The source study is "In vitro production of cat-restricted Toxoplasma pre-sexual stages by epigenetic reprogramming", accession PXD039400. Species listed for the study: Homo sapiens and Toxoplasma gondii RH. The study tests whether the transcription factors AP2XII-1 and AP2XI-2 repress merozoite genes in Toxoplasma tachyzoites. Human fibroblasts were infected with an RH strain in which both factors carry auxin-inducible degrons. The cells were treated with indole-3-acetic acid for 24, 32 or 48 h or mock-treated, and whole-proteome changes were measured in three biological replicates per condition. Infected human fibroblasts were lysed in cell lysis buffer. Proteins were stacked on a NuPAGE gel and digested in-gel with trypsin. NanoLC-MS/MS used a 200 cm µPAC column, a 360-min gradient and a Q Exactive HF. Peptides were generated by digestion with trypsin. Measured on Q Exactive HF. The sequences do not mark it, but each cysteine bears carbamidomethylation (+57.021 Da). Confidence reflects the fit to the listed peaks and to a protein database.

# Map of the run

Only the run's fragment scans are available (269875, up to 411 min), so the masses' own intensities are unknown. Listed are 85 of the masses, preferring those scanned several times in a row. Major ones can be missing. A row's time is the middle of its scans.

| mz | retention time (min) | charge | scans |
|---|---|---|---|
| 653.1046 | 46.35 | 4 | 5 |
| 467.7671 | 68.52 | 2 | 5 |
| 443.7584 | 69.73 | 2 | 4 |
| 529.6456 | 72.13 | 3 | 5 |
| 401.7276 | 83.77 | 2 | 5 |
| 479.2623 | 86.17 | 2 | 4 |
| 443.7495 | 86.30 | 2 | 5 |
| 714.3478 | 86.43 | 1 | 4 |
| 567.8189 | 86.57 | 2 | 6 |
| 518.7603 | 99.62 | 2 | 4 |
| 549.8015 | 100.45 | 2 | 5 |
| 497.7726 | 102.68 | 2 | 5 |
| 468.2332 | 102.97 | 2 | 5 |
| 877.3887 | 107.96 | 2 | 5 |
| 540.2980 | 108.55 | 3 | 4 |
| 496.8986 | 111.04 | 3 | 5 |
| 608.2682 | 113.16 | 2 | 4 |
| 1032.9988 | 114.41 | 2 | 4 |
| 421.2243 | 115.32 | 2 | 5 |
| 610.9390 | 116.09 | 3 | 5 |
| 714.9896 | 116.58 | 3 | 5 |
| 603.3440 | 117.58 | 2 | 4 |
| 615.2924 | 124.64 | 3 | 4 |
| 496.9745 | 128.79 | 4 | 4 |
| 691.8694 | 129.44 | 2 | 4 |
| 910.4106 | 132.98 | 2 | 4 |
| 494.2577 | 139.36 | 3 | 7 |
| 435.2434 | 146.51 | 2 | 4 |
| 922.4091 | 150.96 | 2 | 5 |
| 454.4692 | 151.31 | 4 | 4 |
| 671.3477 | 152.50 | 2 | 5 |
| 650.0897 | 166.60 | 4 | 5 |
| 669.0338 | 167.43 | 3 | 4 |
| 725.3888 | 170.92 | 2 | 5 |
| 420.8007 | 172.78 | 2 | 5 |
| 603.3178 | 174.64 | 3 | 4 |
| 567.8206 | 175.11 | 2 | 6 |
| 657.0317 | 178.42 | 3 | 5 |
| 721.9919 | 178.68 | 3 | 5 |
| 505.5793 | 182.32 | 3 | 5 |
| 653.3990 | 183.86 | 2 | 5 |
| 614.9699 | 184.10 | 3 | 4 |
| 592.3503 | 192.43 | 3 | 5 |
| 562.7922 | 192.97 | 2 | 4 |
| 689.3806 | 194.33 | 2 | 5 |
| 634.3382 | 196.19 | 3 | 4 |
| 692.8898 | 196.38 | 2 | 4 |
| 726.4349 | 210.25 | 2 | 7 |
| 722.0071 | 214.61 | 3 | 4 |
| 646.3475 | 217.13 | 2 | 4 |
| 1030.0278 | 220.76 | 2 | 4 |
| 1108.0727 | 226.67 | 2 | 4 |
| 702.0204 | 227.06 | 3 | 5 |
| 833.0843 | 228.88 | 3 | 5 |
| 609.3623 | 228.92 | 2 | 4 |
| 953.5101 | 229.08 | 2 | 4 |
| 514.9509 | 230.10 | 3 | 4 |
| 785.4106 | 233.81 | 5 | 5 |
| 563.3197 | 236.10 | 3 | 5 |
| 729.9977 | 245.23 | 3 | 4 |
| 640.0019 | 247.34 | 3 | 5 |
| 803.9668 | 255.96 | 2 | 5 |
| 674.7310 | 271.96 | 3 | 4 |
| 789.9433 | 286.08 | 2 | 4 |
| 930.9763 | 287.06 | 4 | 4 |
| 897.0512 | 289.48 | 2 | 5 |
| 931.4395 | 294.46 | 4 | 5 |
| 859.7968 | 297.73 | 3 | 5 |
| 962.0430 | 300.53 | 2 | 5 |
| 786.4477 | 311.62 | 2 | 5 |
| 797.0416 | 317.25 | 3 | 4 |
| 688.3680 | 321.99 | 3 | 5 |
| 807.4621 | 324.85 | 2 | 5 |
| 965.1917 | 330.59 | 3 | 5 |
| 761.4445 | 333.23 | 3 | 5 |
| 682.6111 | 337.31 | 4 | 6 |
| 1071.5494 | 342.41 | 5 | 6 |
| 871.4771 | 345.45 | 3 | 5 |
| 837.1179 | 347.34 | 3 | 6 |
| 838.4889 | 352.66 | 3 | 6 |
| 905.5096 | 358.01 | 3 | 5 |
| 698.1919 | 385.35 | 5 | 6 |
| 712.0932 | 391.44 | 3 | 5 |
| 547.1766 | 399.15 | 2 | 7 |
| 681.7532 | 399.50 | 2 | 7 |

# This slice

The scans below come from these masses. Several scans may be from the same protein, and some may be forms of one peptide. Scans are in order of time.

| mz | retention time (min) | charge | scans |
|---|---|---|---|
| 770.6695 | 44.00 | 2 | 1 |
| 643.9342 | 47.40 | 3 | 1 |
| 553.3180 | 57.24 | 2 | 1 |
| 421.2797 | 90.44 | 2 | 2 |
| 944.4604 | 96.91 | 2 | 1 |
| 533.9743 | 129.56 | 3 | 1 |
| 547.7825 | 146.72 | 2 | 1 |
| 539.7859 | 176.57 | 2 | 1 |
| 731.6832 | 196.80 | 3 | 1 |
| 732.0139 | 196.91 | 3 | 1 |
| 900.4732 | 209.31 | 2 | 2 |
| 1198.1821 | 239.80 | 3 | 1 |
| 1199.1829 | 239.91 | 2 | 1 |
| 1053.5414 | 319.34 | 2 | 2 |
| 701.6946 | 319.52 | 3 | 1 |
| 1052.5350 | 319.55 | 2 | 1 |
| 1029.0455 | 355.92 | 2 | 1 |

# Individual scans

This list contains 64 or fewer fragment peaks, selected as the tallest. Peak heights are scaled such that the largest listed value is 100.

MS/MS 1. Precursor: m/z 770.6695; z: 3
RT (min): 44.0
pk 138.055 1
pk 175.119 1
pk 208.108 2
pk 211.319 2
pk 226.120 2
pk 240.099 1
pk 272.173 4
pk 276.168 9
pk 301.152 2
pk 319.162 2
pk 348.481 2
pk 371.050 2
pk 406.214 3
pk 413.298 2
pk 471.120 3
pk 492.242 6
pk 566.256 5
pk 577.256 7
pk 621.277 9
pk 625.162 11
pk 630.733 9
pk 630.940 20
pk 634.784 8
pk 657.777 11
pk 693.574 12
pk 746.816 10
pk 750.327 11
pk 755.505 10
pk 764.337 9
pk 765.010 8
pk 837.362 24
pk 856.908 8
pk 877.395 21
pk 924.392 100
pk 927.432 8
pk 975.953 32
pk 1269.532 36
Best candidate: QPGSVDKTQ[Deamidated]DDDVSSEETDTR
How sure: uncertain, 55%
Other contenders: QPGSVDKTQDDDVSSEETDTR as its M+1 isotope [outside chance, 35%]
A deamidated peptide is hard to tell from a heavier isotope of the unmodified one.
From: Uncharacterized protein (BN1205_048040, V4YXR3, Toxoplasma gondii)
What each peak is for the leading candidate: 175.119 [y1], 208.108 [b2-H2O], 226.120 [b2], 276.168 [y2], 492.242 [y4], 566.256 [b6-H2O], 750.327 [y6], 837.362 [y7], 924.392 [y8], 1269.532 [b12-H2O]

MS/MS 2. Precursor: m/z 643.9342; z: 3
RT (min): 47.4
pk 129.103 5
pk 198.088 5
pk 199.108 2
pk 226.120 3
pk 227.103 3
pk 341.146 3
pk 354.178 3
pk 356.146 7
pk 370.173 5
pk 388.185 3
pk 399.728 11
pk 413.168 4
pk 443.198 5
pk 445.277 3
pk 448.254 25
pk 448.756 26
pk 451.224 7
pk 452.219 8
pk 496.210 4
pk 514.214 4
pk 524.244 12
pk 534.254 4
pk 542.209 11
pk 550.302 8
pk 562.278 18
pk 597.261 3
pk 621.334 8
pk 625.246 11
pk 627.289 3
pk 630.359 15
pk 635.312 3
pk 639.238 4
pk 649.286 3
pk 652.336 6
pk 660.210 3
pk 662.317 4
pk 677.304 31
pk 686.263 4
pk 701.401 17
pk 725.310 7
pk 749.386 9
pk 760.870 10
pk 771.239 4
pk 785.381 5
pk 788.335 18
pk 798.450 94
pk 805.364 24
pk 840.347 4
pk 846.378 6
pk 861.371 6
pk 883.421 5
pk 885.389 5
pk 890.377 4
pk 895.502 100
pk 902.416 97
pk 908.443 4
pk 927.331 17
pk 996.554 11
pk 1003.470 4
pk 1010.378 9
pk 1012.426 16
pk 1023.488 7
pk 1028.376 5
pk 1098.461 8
Best candidate: GVDDHDCQTPQDLCNR
How sure: probable, 90%
Other contenders: none found
From: Uncharacterized protein (BN1205_048040, V4YXR3, Toxoplasma gondii)
What each peak is: 129.103 [a2], 341.146 [int PQD], 443.198 [y7-NH3++], 562.278 [y4], 639.238 [b6], 677.304 [y5], 788.335 [y6-NH3], 805.364 [y6], 885.389 [y7-NH3], 902.416 [y7], 927.331 [b8], 1003.470 [y8], 1028.376 [b9]

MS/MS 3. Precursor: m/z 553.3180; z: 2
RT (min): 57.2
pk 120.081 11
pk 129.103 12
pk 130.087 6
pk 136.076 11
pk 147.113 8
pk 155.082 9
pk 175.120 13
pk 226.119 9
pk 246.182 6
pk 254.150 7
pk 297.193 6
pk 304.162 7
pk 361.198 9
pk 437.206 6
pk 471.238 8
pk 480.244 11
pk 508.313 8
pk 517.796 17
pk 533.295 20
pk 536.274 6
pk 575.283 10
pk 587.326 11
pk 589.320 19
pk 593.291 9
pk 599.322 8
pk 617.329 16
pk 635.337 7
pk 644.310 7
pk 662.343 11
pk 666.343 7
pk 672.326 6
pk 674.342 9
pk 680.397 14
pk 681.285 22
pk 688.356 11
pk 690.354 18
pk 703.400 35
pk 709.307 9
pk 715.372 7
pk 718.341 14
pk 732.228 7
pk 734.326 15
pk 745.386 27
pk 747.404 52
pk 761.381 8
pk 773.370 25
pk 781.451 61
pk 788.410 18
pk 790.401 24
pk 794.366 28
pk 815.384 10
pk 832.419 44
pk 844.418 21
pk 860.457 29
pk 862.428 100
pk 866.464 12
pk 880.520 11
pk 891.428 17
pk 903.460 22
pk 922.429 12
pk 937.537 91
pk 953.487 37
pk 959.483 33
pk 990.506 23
Best candidate: APGVTTAYVVK
How sure: secure, 99%
Other contenders: none found
From: CASC3/barentsz eIF4AIII-binding protein (BN1205_025930, B6KJ68, Toxoplasma gondii)
What each peak is: 129.103 [y1-H2O], 130.087 [y1-NH3], 136.076 [immonium Y], 147.113 [y1], 226.119 [b3], 246.182 [y2], 254.150 [int PGV], 437.206 [int TTAY], 508.313 [y4], 517.796 [y10++], 680.397 [y6], 761.381 [b8], 781.451 [y7], 860.457 [b9], 880.520 [y8], 937.537 [y9]

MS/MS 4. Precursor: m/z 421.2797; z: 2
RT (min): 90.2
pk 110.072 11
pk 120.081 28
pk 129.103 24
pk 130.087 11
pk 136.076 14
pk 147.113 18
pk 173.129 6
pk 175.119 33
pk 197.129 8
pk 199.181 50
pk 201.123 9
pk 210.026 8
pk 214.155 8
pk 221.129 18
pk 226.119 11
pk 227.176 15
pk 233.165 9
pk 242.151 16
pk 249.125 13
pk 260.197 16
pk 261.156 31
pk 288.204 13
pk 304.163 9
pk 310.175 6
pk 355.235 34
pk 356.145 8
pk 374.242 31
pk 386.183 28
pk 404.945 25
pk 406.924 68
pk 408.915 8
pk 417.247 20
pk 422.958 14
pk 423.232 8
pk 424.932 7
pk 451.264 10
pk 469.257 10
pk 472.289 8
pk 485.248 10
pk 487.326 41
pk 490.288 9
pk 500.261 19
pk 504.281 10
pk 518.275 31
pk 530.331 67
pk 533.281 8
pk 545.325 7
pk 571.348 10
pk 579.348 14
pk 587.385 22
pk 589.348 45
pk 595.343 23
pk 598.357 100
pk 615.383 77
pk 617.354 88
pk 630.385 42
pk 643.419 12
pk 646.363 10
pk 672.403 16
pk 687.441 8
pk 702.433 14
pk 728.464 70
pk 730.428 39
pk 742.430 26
Best candidate: LLQLLNK
How sure: probable, 95%
Other contenders: none found
From: Uncharacterized protein (BN1205_048040, V4YXR3, Toxoplasma gondii) (or a close relative)
What each peak is: 129.103 [y1-H2O], 130.087 [y1-NH3], 147.113 [y1], 199.181 [a2], 227.176 [b2], 261.156 [y2], 355.235 [b3], 374.242 [y3], 487.326 [y4], 598.357 [y5-NH3], 615.383 [y5], 728.464 [y6]

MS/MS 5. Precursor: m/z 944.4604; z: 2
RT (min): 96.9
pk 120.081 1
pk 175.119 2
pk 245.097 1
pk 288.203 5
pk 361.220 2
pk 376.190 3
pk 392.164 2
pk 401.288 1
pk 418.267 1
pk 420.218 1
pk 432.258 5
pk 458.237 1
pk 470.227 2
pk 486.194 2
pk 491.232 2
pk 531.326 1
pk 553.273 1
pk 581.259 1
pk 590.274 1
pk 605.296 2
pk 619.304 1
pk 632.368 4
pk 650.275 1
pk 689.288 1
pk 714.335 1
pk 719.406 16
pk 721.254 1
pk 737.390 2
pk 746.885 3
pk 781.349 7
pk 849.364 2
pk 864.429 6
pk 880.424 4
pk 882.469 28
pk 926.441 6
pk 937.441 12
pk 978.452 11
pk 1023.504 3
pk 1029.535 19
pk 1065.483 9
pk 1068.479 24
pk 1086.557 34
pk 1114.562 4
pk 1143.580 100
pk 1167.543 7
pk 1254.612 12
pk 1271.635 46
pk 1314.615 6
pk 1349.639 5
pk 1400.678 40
Best candidate: LTGSEEQGGFYSTVASVR
How sure: secure, 99%
Other contenders: none found
From: AKAP7 2'5' RNA ligase-like domain protein (BN1205_018520, B9PI50, Toxoplasma gondii)
What each peak is: 120.081 [immonium F], 175.119 [y1], 361.220 [y3], 432.258 [y4], 470.227 [b5-H2O], 531.326 [y5], 632.368 [y6], 719.406 [y7], 882.469 [y8], 1029.535 [y9], 1086.557 [y10], 1143.580 [y11], 1254.612 [y12-NH3], 1271.635 [y12], 1400.678 [y13]
Probably co-isolated: DDTPM[Oxidation]FVMGVNNDQYK, charge 2, m/z 945.41; its peaks: 781.349 [y6], 937.441 [y8], 1068.479 [y9], 1167.543 [y10], 1314.615 [y11]

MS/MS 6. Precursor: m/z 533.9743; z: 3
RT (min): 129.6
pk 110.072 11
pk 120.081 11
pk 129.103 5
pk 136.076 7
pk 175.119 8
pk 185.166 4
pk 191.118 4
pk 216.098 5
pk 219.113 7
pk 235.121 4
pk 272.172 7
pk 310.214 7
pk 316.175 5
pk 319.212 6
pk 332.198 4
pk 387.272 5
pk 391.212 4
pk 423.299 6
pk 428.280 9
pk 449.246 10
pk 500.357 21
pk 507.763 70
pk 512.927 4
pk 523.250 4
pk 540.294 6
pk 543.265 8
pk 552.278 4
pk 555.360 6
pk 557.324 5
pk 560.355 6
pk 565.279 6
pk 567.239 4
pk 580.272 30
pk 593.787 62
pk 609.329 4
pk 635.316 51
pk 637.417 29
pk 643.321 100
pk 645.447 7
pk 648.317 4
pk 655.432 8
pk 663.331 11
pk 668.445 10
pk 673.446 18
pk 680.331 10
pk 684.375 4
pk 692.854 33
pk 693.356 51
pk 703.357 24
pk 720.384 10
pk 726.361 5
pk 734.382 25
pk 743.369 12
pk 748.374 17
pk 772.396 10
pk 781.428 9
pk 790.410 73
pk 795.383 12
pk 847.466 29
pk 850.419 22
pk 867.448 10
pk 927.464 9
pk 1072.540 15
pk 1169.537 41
Best candidate: HPVLLLHPLGGW[Dioxidation]TK
How sure: probable, 85%
Other contenders: none found
From: Bifunctional 3'-phosphoadenosine 5'-phosphosulfate synthase 2 (PAPSS2, O95340, Homo sapiens)
What each peak is: 110.072 [immonium H], 129.103 [y1-H2O], 235.121 [b2], 310.214 [int PVL], 316.175 [b3-H2O], 423.299 [int PVLL], 523.250 [y4], 560.355 [b5], 580.272 [y5], 645.447 [a6], 655.432 [b6-H2O], 673.446 [b6], 693.356 [y6], 772.396 [y7-H2O], 790.410 [y7], 927.464 [y8]

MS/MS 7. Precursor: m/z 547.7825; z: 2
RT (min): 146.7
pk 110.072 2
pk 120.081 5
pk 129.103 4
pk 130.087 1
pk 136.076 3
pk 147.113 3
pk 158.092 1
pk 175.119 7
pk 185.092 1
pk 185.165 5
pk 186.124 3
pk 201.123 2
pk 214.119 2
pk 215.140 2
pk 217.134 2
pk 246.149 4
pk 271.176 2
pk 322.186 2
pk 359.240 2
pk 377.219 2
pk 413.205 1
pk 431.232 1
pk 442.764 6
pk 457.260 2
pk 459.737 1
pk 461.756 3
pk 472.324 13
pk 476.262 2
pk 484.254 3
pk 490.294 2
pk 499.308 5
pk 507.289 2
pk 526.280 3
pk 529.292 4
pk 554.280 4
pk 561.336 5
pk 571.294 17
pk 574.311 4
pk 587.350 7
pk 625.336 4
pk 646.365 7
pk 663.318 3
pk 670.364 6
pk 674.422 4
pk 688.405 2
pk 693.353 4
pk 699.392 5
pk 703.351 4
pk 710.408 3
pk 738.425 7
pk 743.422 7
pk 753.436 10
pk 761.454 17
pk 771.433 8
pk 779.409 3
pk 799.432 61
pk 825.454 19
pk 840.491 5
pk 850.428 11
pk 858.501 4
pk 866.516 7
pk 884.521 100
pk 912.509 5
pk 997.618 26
Best candidate: GDPSLAM[Oxidation]FLK
How sure: probable, 90%
Other contenders: none found
From: Uncharacterized protein (BN1205_048040, V4YXR3, Toxoplasma gondii)
What each peak is: 120.081 [immonium F], 129.103 [y1-H2O], 130.087 [y1-NH3], 147.113 [y1], 461.756 [y8++], 561.336 [y5-CH4SO], 625.336 [y5], 674.422 [y6-CH4SO], 738.425 [y6], 761.454 [y7-CH4SO], 825.454 [y7]

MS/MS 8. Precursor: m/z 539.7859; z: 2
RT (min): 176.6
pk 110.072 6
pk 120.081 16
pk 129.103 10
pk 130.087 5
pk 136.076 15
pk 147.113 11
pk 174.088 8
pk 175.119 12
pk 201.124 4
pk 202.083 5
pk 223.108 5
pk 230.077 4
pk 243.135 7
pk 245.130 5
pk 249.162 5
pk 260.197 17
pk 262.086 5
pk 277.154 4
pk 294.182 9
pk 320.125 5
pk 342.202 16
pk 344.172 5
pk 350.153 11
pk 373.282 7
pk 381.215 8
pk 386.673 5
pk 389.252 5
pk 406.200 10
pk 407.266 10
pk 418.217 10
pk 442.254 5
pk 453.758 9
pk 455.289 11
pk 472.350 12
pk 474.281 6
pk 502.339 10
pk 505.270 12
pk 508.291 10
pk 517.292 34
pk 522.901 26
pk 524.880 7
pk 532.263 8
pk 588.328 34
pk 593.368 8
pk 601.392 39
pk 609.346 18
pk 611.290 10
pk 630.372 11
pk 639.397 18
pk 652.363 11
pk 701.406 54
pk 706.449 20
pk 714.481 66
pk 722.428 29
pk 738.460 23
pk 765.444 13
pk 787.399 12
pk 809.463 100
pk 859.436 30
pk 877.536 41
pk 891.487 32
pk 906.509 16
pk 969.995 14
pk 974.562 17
Against scan 7, the neutral mass is about 15.99 Da lighter. The peaks in common include that scan's y1. Shifted by that mass, divided by the ion's charge: that scan's y5 to 609.346, y6 to 722.428, y7 to 809.463, y8++ to 453.758.
Best candidate: GDPSLAMFLK
How sure: secure, 99%
Other contenders: none found
From: Uncharacterized protein (BN1205_048040, V4YXR3, Toxoplasma gondii)
What each peak is: 120.081 [immonium F], 129.103 [y1-H2O], 130.087 [y1-NH3], 147.113 [y1], 260.197 [y2], 350.153 [int AMF], 407.266 [y3], 453.758 [y8++], 609.346 [y5], 722.428 [y6], 809.463 [y7], 906.509 [y8]
Probably co-isolated: NSYLEVLLK, charge 2, m/z 539.81; its peaks: 202.083 [b2], 373.282 [y3], 472.350 [y4], 601.392 [y5], 714.481 [y6], 877.536 [y7]

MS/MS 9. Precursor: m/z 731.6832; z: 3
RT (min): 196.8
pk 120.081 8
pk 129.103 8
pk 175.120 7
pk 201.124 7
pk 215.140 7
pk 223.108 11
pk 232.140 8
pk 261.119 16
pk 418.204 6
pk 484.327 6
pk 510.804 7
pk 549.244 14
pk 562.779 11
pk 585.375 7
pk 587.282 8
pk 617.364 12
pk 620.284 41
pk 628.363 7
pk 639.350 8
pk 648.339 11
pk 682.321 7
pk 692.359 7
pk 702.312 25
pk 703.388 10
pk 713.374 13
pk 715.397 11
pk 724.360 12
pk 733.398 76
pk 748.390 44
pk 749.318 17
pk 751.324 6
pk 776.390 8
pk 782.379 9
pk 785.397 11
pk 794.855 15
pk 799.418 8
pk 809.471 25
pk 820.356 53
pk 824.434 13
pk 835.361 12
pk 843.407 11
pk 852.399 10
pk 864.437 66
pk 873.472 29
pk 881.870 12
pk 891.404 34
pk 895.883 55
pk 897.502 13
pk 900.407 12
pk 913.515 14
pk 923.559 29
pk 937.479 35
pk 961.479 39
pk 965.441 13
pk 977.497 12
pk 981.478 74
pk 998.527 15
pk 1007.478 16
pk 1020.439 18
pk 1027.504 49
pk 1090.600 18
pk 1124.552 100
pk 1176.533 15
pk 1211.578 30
Best candidate: EMLLTAQTEGVEAAEAMADGR
How sure: probable, 90%
Other contenders: none found
From: Uncharacterized protein (BN1205_048040, V4YXR3, Toxoplasma gondii)
What each peak is: 175.120 [y1], 232.140 [y2], 418.204 [y4], 549.244 [y5], 620.284 [y6], 749.318 [y7], 794.855 [y16-NH3++], 820.356 [y8], 891.404 [y9], 1020.439 [y10], 1176.533 [y12]

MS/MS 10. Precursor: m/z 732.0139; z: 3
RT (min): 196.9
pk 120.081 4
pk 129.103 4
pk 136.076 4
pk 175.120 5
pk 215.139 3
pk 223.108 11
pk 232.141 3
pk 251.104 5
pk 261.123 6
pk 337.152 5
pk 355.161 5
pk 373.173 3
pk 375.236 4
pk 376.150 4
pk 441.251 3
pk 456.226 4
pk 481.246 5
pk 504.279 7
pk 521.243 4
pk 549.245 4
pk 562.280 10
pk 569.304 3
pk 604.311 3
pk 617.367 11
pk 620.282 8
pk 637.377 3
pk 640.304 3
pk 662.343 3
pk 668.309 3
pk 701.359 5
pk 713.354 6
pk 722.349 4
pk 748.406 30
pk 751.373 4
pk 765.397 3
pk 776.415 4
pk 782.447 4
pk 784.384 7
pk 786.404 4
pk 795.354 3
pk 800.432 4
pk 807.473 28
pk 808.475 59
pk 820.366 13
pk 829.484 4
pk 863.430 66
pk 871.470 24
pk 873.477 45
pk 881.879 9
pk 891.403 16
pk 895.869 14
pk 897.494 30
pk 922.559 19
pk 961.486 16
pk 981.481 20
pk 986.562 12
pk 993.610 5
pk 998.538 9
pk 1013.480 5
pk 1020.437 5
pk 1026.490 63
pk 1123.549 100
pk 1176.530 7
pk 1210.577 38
Best candidate: EMLLTAQTEGVEAAEAMADGR as its M+1 isotope
How sure: favoured, 70%
Other contenders: none found
From: Uncharacterized protein (BN1205_048040, V4YXR3, Toxoplasma gondii), if the peptide is right
What each peak is: 175.120 [y1], 232.141 [y2], 549.245 [y5], 620.282 [y6], 820.366 [y8], 891.403 [y9], 1020.437 [y10], 1176.530 [y12]

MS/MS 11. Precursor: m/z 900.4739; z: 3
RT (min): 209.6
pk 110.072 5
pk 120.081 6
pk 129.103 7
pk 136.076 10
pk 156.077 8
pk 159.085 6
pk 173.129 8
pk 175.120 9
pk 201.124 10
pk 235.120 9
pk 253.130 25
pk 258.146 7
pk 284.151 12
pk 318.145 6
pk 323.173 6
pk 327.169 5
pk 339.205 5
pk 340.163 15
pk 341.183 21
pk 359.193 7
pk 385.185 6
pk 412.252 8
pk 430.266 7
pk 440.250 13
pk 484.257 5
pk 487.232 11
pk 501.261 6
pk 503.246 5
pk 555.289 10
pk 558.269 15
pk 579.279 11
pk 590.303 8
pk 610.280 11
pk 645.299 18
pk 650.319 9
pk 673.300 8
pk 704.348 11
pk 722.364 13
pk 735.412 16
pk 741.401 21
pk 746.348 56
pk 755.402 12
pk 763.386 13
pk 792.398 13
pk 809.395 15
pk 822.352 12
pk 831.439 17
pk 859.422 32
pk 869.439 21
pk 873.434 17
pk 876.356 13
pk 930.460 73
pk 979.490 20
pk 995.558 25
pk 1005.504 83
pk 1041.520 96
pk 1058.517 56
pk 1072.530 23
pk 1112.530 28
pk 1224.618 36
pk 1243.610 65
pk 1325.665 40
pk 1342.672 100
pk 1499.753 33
Best candidate: no reliable match

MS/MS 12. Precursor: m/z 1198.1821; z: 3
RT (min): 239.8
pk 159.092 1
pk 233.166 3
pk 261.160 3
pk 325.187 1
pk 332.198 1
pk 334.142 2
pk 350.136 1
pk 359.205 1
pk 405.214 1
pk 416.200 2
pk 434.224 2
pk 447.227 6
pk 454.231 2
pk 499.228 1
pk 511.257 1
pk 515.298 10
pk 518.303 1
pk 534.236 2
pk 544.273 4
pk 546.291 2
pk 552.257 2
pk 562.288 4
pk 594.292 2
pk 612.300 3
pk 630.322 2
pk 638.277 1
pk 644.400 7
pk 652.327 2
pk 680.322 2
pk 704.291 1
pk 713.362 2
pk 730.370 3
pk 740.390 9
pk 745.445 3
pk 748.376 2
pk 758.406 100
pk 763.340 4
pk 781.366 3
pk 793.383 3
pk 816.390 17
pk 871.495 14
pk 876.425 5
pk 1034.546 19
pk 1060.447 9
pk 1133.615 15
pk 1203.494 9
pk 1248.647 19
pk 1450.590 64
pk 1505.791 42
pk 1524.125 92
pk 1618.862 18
Best candidate: LFADVFGGSFFGGRPEGEDDESSEEDGEDGVSPR
How sure: probable, 90%
Other contenders: none found
From: Uncharacterized protein (BN1205_048040, V4YXR3, Toxoplasma gondii)
What each peak is: 233.166 [a2], 261.160 [b2], 332.198 [b3], 334.142 [int FAD], 359.205 [y3], 447.227 [b4], 515.298 [y5], 546.291 [b5], 630.322 [y6], 816.390 [y8], 876.425 [b9-H2O], 1060.447 [y10], 1450.590 [y28++], 1524.125 [y29++]

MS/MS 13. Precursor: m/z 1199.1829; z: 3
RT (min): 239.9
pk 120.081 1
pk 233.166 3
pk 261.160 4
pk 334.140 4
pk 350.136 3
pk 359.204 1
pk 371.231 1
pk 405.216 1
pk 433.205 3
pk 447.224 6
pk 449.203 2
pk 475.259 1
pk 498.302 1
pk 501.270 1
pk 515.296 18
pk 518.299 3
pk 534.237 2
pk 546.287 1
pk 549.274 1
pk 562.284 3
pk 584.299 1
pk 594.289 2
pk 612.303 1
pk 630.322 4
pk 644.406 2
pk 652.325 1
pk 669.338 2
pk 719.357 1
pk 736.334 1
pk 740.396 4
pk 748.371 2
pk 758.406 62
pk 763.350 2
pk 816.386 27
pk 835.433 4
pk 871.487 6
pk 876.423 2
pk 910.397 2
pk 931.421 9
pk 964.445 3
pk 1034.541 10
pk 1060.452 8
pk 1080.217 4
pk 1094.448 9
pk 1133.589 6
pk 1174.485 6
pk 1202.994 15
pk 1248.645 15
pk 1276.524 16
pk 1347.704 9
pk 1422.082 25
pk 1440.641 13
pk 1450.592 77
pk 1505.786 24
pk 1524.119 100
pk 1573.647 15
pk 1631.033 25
Best candidate: LFADVFGGSFFGGRPEGEDDESSEEDGEDGVSPR as its M+3 isotope
How sure: probable, 90%
Other contenders: none found
From: Uncharacterized protein (BN1205_048040, V4YXR3, Toxoplasma gondii)
What each peak is: 120.081 [immonium F], 233.166 [a2], 261.160 [b2], 334.140 [int FAD], 359.204 [y3], 447.224 [b4], 515.296 [y5], 518.299 [a5], 546.287 [b5], 612.303 [y6-H2O], 630.322 [y6], 816.386 [y8], 876.423 [b9-H2O], 931.421 [y9], 1060.452 [y10], 1174.485 [y22++], 1202.994 [y23++], 1276.524 [y12], 1422.082 [y27++], 1450.592 [y28++], 1524.119 [y29++], 1573.647 [y30++]

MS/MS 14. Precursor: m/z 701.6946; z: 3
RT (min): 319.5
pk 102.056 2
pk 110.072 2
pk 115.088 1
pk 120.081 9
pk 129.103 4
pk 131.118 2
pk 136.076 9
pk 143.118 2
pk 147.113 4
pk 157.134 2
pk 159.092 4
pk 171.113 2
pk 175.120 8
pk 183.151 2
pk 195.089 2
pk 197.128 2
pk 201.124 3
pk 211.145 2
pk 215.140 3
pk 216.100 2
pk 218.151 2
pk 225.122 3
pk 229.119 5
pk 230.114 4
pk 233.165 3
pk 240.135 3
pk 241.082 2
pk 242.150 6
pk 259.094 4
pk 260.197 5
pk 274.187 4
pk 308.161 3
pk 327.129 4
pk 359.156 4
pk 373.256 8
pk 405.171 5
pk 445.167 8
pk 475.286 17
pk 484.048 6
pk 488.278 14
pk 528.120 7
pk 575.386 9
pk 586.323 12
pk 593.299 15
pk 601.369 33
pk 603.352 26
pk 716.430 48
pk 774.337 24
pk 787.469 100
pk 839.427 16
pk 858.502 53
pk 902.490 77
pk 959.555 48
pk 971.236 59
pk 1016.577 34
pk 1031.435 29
Best candidate: TQEEWVEELTAALQSGALK
How sure: secure, 99%
Other contenders: none found
From: Uncharacterized protein (BN1205_048040, V4YXR3, Toxoplasma gondii)
What each peak is: 102.056 [immonium E], 129.103 [y1-H2O], 147.113 [y1], 159.092 [immonium W], 197.128 [int LT-H2O], 201.124 [int VE-CO], 215.140 [int LT], 216.100 [int QS], 229.119 [int VE], 230.114 [b2], 241.082 [int EE-H2O], 242.150 [int LQ], 259.094 [int EE], 260.197 [y2], 359.156 [b3], 475.286 [y5], 586.323 [y6-NH3], 603.352 [y6], 716.430 [y7], 787.469 [y8], 858.502 [y9], 959.555 [y10], 1031.435 [b8]

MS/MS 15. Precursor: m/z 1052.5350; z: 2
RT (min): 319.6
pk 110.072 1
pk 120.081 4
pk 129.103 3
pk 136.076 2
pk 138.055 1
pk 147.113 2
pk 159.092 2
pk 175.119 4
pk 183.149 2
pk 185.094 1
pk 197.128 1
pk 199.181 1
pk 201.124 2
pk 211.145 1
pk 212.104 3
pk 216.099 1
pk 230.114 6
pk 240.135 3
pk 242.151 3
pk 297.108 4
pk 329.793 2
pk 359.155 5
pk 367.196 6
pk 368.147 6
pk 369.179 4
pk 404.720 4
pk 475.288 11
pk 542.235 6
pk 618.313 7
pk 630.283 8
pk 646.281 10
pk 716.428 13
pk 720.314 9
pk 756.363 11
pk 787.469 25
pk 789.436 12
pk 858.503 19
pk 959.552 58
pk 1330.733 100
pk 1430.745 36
Best candidate: TQEEWVEELTAALQSGALK as its M+1 isotope
How sure: secure, 99%
Other contenders: none found
From: Uncharacterized protein (BN1205_048040, V4YXR3, Toxoplasma gondii)
What each peak is: 129.103 [y1-H2O], 147.113 [y1], 159.092 [immonium W], 212.104 [b2-H2O], 216.099 [int QS], 230.114 [b2], 242.151 [int LQ], 359.155 [b3], 475.288 [y5], 716.428 [y7], 787.469 [y8], 858.503 [y9], 959.552 [y10], 1330.733 [y13]

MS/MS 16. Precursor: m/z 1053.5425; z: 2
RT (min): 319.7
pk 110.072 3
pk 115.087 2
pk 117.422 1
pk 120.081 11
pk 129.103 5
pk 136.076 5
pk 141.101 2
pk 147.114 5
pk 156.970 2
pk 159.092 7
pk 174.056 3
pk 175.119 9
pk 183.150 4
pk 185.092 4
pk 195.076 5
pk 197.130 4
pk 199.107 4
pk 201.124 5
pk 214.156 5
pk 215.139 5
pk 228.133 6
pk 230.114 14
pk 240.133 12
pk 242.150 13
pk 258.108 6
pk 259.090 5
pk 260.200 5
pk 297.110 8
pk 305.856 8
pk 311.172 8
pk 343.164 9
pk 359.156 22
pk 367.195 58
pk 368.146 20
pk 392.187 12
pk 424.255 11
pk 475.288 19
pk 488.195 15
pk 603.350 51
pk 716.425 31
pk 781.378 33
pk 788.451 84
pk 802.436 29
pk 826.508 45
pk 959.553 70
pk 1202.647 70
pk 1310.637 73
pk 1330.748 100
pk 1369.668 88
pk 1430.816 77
Best candidate: TQEEWVEELTAALQSGALK as its M+3 isotope
How sure: secure, 99%
Other contenders: none found
From: Uncharacterized protein (BN1205_048040, V4YXR3, Toxoplasma gondii)
What each peak is: 129.103 [y1-H2O], 147.114 [y1], 159.092 [immonium W], 230.114 [b2], 242.150 [int GAL], 260.200 [y2], 359.156 [b3], 475.288 [y5], 488.195 [b4], 603.350 [y6], 716.425 [y7], 959.553 [y10], 1330.748 [y13]

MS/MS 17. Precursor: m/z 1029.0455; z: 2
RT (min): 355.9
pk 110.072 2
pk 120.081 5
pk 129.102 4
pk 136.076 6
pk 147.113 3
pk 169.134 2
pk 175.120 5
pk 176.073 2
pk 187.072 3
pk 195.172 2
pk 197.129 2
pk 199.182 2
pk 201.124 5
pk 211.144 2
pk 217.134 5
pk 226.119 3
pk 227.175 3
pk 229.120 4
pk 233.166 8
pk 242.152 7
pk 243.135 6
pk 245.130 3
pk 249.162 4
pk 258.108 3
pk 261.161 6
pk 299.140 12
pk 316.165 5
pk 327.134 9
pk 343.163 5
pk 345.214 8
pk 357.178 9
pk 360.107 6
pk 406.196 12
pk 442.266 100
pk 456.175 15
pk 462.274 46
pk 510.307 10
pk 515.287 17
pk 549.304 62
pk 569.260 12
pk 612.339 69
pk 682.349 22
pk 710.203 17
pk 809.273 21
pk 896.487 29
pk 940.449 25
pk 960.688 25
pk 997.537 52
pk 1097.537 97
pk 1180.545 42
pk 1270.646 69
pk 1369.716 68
Best candidate: LFADAGLVCITSFISPFAK
How sure: probable, 90%
Other contenders: none found
From: Bifunctional 3'-phosphoadenosine 5'-phosphosulfate synthase 2 (PAPSS2, O95340, Homo sapiens)
What each peak is: 120.081 [immonium F], 129.102 [y1-H2O], 147.113 [y1], 201.124 [y2-NH3], 233.166 [a2], 242.152 [int AGL], 258.108 [int ADA], 261.161 [b2], 316.165 [int PFA], 357.178 [int DAGL], 462.274 [y4], 549.304 [y5], 896.487 [y8], 997.537 [y9], 1270.646 [y11], 1369.716 [y12]

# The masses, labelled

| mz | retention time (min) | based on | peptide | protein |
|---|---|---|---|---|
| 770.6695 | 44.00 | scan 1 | QPGSVDKTQ[Deamidated]DDDVSSEETDTR (uncertain) | Uncharacterized protein (V4YXR3) |
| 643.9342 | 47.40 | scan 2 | GVDDHDCQTPQDLCNR | Uncharacterized protein (V4YXR3) |
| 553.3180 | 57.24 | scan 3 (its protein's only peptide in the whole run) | APGVTTAYVVK | CASC3/barentsz eIF4AIII-binding protein (B6KJ68) (rests on one peptide) |
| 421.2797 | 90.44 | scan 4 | LLQLLNK | Uncharacterized protein (V4YXR3) (or a close relative) |
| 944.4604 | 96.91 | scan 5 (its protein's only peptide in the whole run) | LTGSEEQGGFYSTVASVR | AKAP7 2'5' RNA ligase-like domain protein (B9PI50) (rests on one peptide) |
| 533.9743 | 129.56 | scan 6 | HPVLLLHPLGGW[Dioxidation]TK | PAPSS2 |
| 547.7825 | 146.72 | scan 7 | GDPSLAM[Oxidation]FLK | Uncharacterized protein (V4YXR3) |
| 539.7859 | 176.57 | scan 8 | GDPSLAMFLK | Uncharacterized protein (V4YXR3) |
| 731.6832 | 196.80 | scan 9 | EMLLTAQTEGVEAAEAMADGR | Uncharacterized protein (V4YXR3) |
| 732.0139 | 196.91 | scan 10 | EMLLTAQTEGVEAAEAMADGR as its M+1 isotope (uncertain) | Uncharacterized protein (V4YXR3), if the peptide is right |
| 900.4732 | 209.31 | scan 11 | not assigned | - |
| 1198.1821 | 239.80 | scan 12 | LFADVFGGSFFGGRPEGEDDESSEEDGEDGVSPR | Uncharacterized protein (V4YXR3) |
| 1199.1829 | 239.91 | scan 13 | LFADVFGGSFFGGRPEGEDDESSEEDGEDGVSPR as its M+3 isotope | Uncharacterized protein (V4YXR3) |
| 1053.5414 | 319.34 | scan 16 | TQEEWVEELTAALQSGALK as its M+3 isotope | Uncharacterized protein (V4YXR3) |
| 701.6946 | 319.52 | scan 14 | TQEEWVEELTAALQSGALK | Uncharacterized protein (V4YXR3) |
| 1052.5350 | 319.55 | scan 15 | TQEEWVEELTAALQSGALK as its M+1 isotope | Uncharacterized protein (V4YXR3) |
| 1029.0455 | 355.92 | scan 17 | LFADAGLVCITSFISPFAK | PAPSS2 |

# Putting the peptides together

- Scans 1, 2, 4, 7, 8, 9, 12, 13, 14, 15 and 16: 7 peptides of Uncharacterized protein (BN1205_048040, V4YXR3, Toxoplasma gondii). These scans cover residues 533-551, 670-685, 784-817, 878-905, 910-919 and 929-949 of its 964 residues. 1 of the peptides could also come from a close relative. Scan 10 may belong here too.
- Scans 6 and 17: 2 peptides of Bifunctional 3'-phosphoadenosine 5'-phosphosulfate synthase 2 (PAPSS2, O95340, Homo sapiens). These scans cover residues 109-127 and 436-449 of its 614 residues.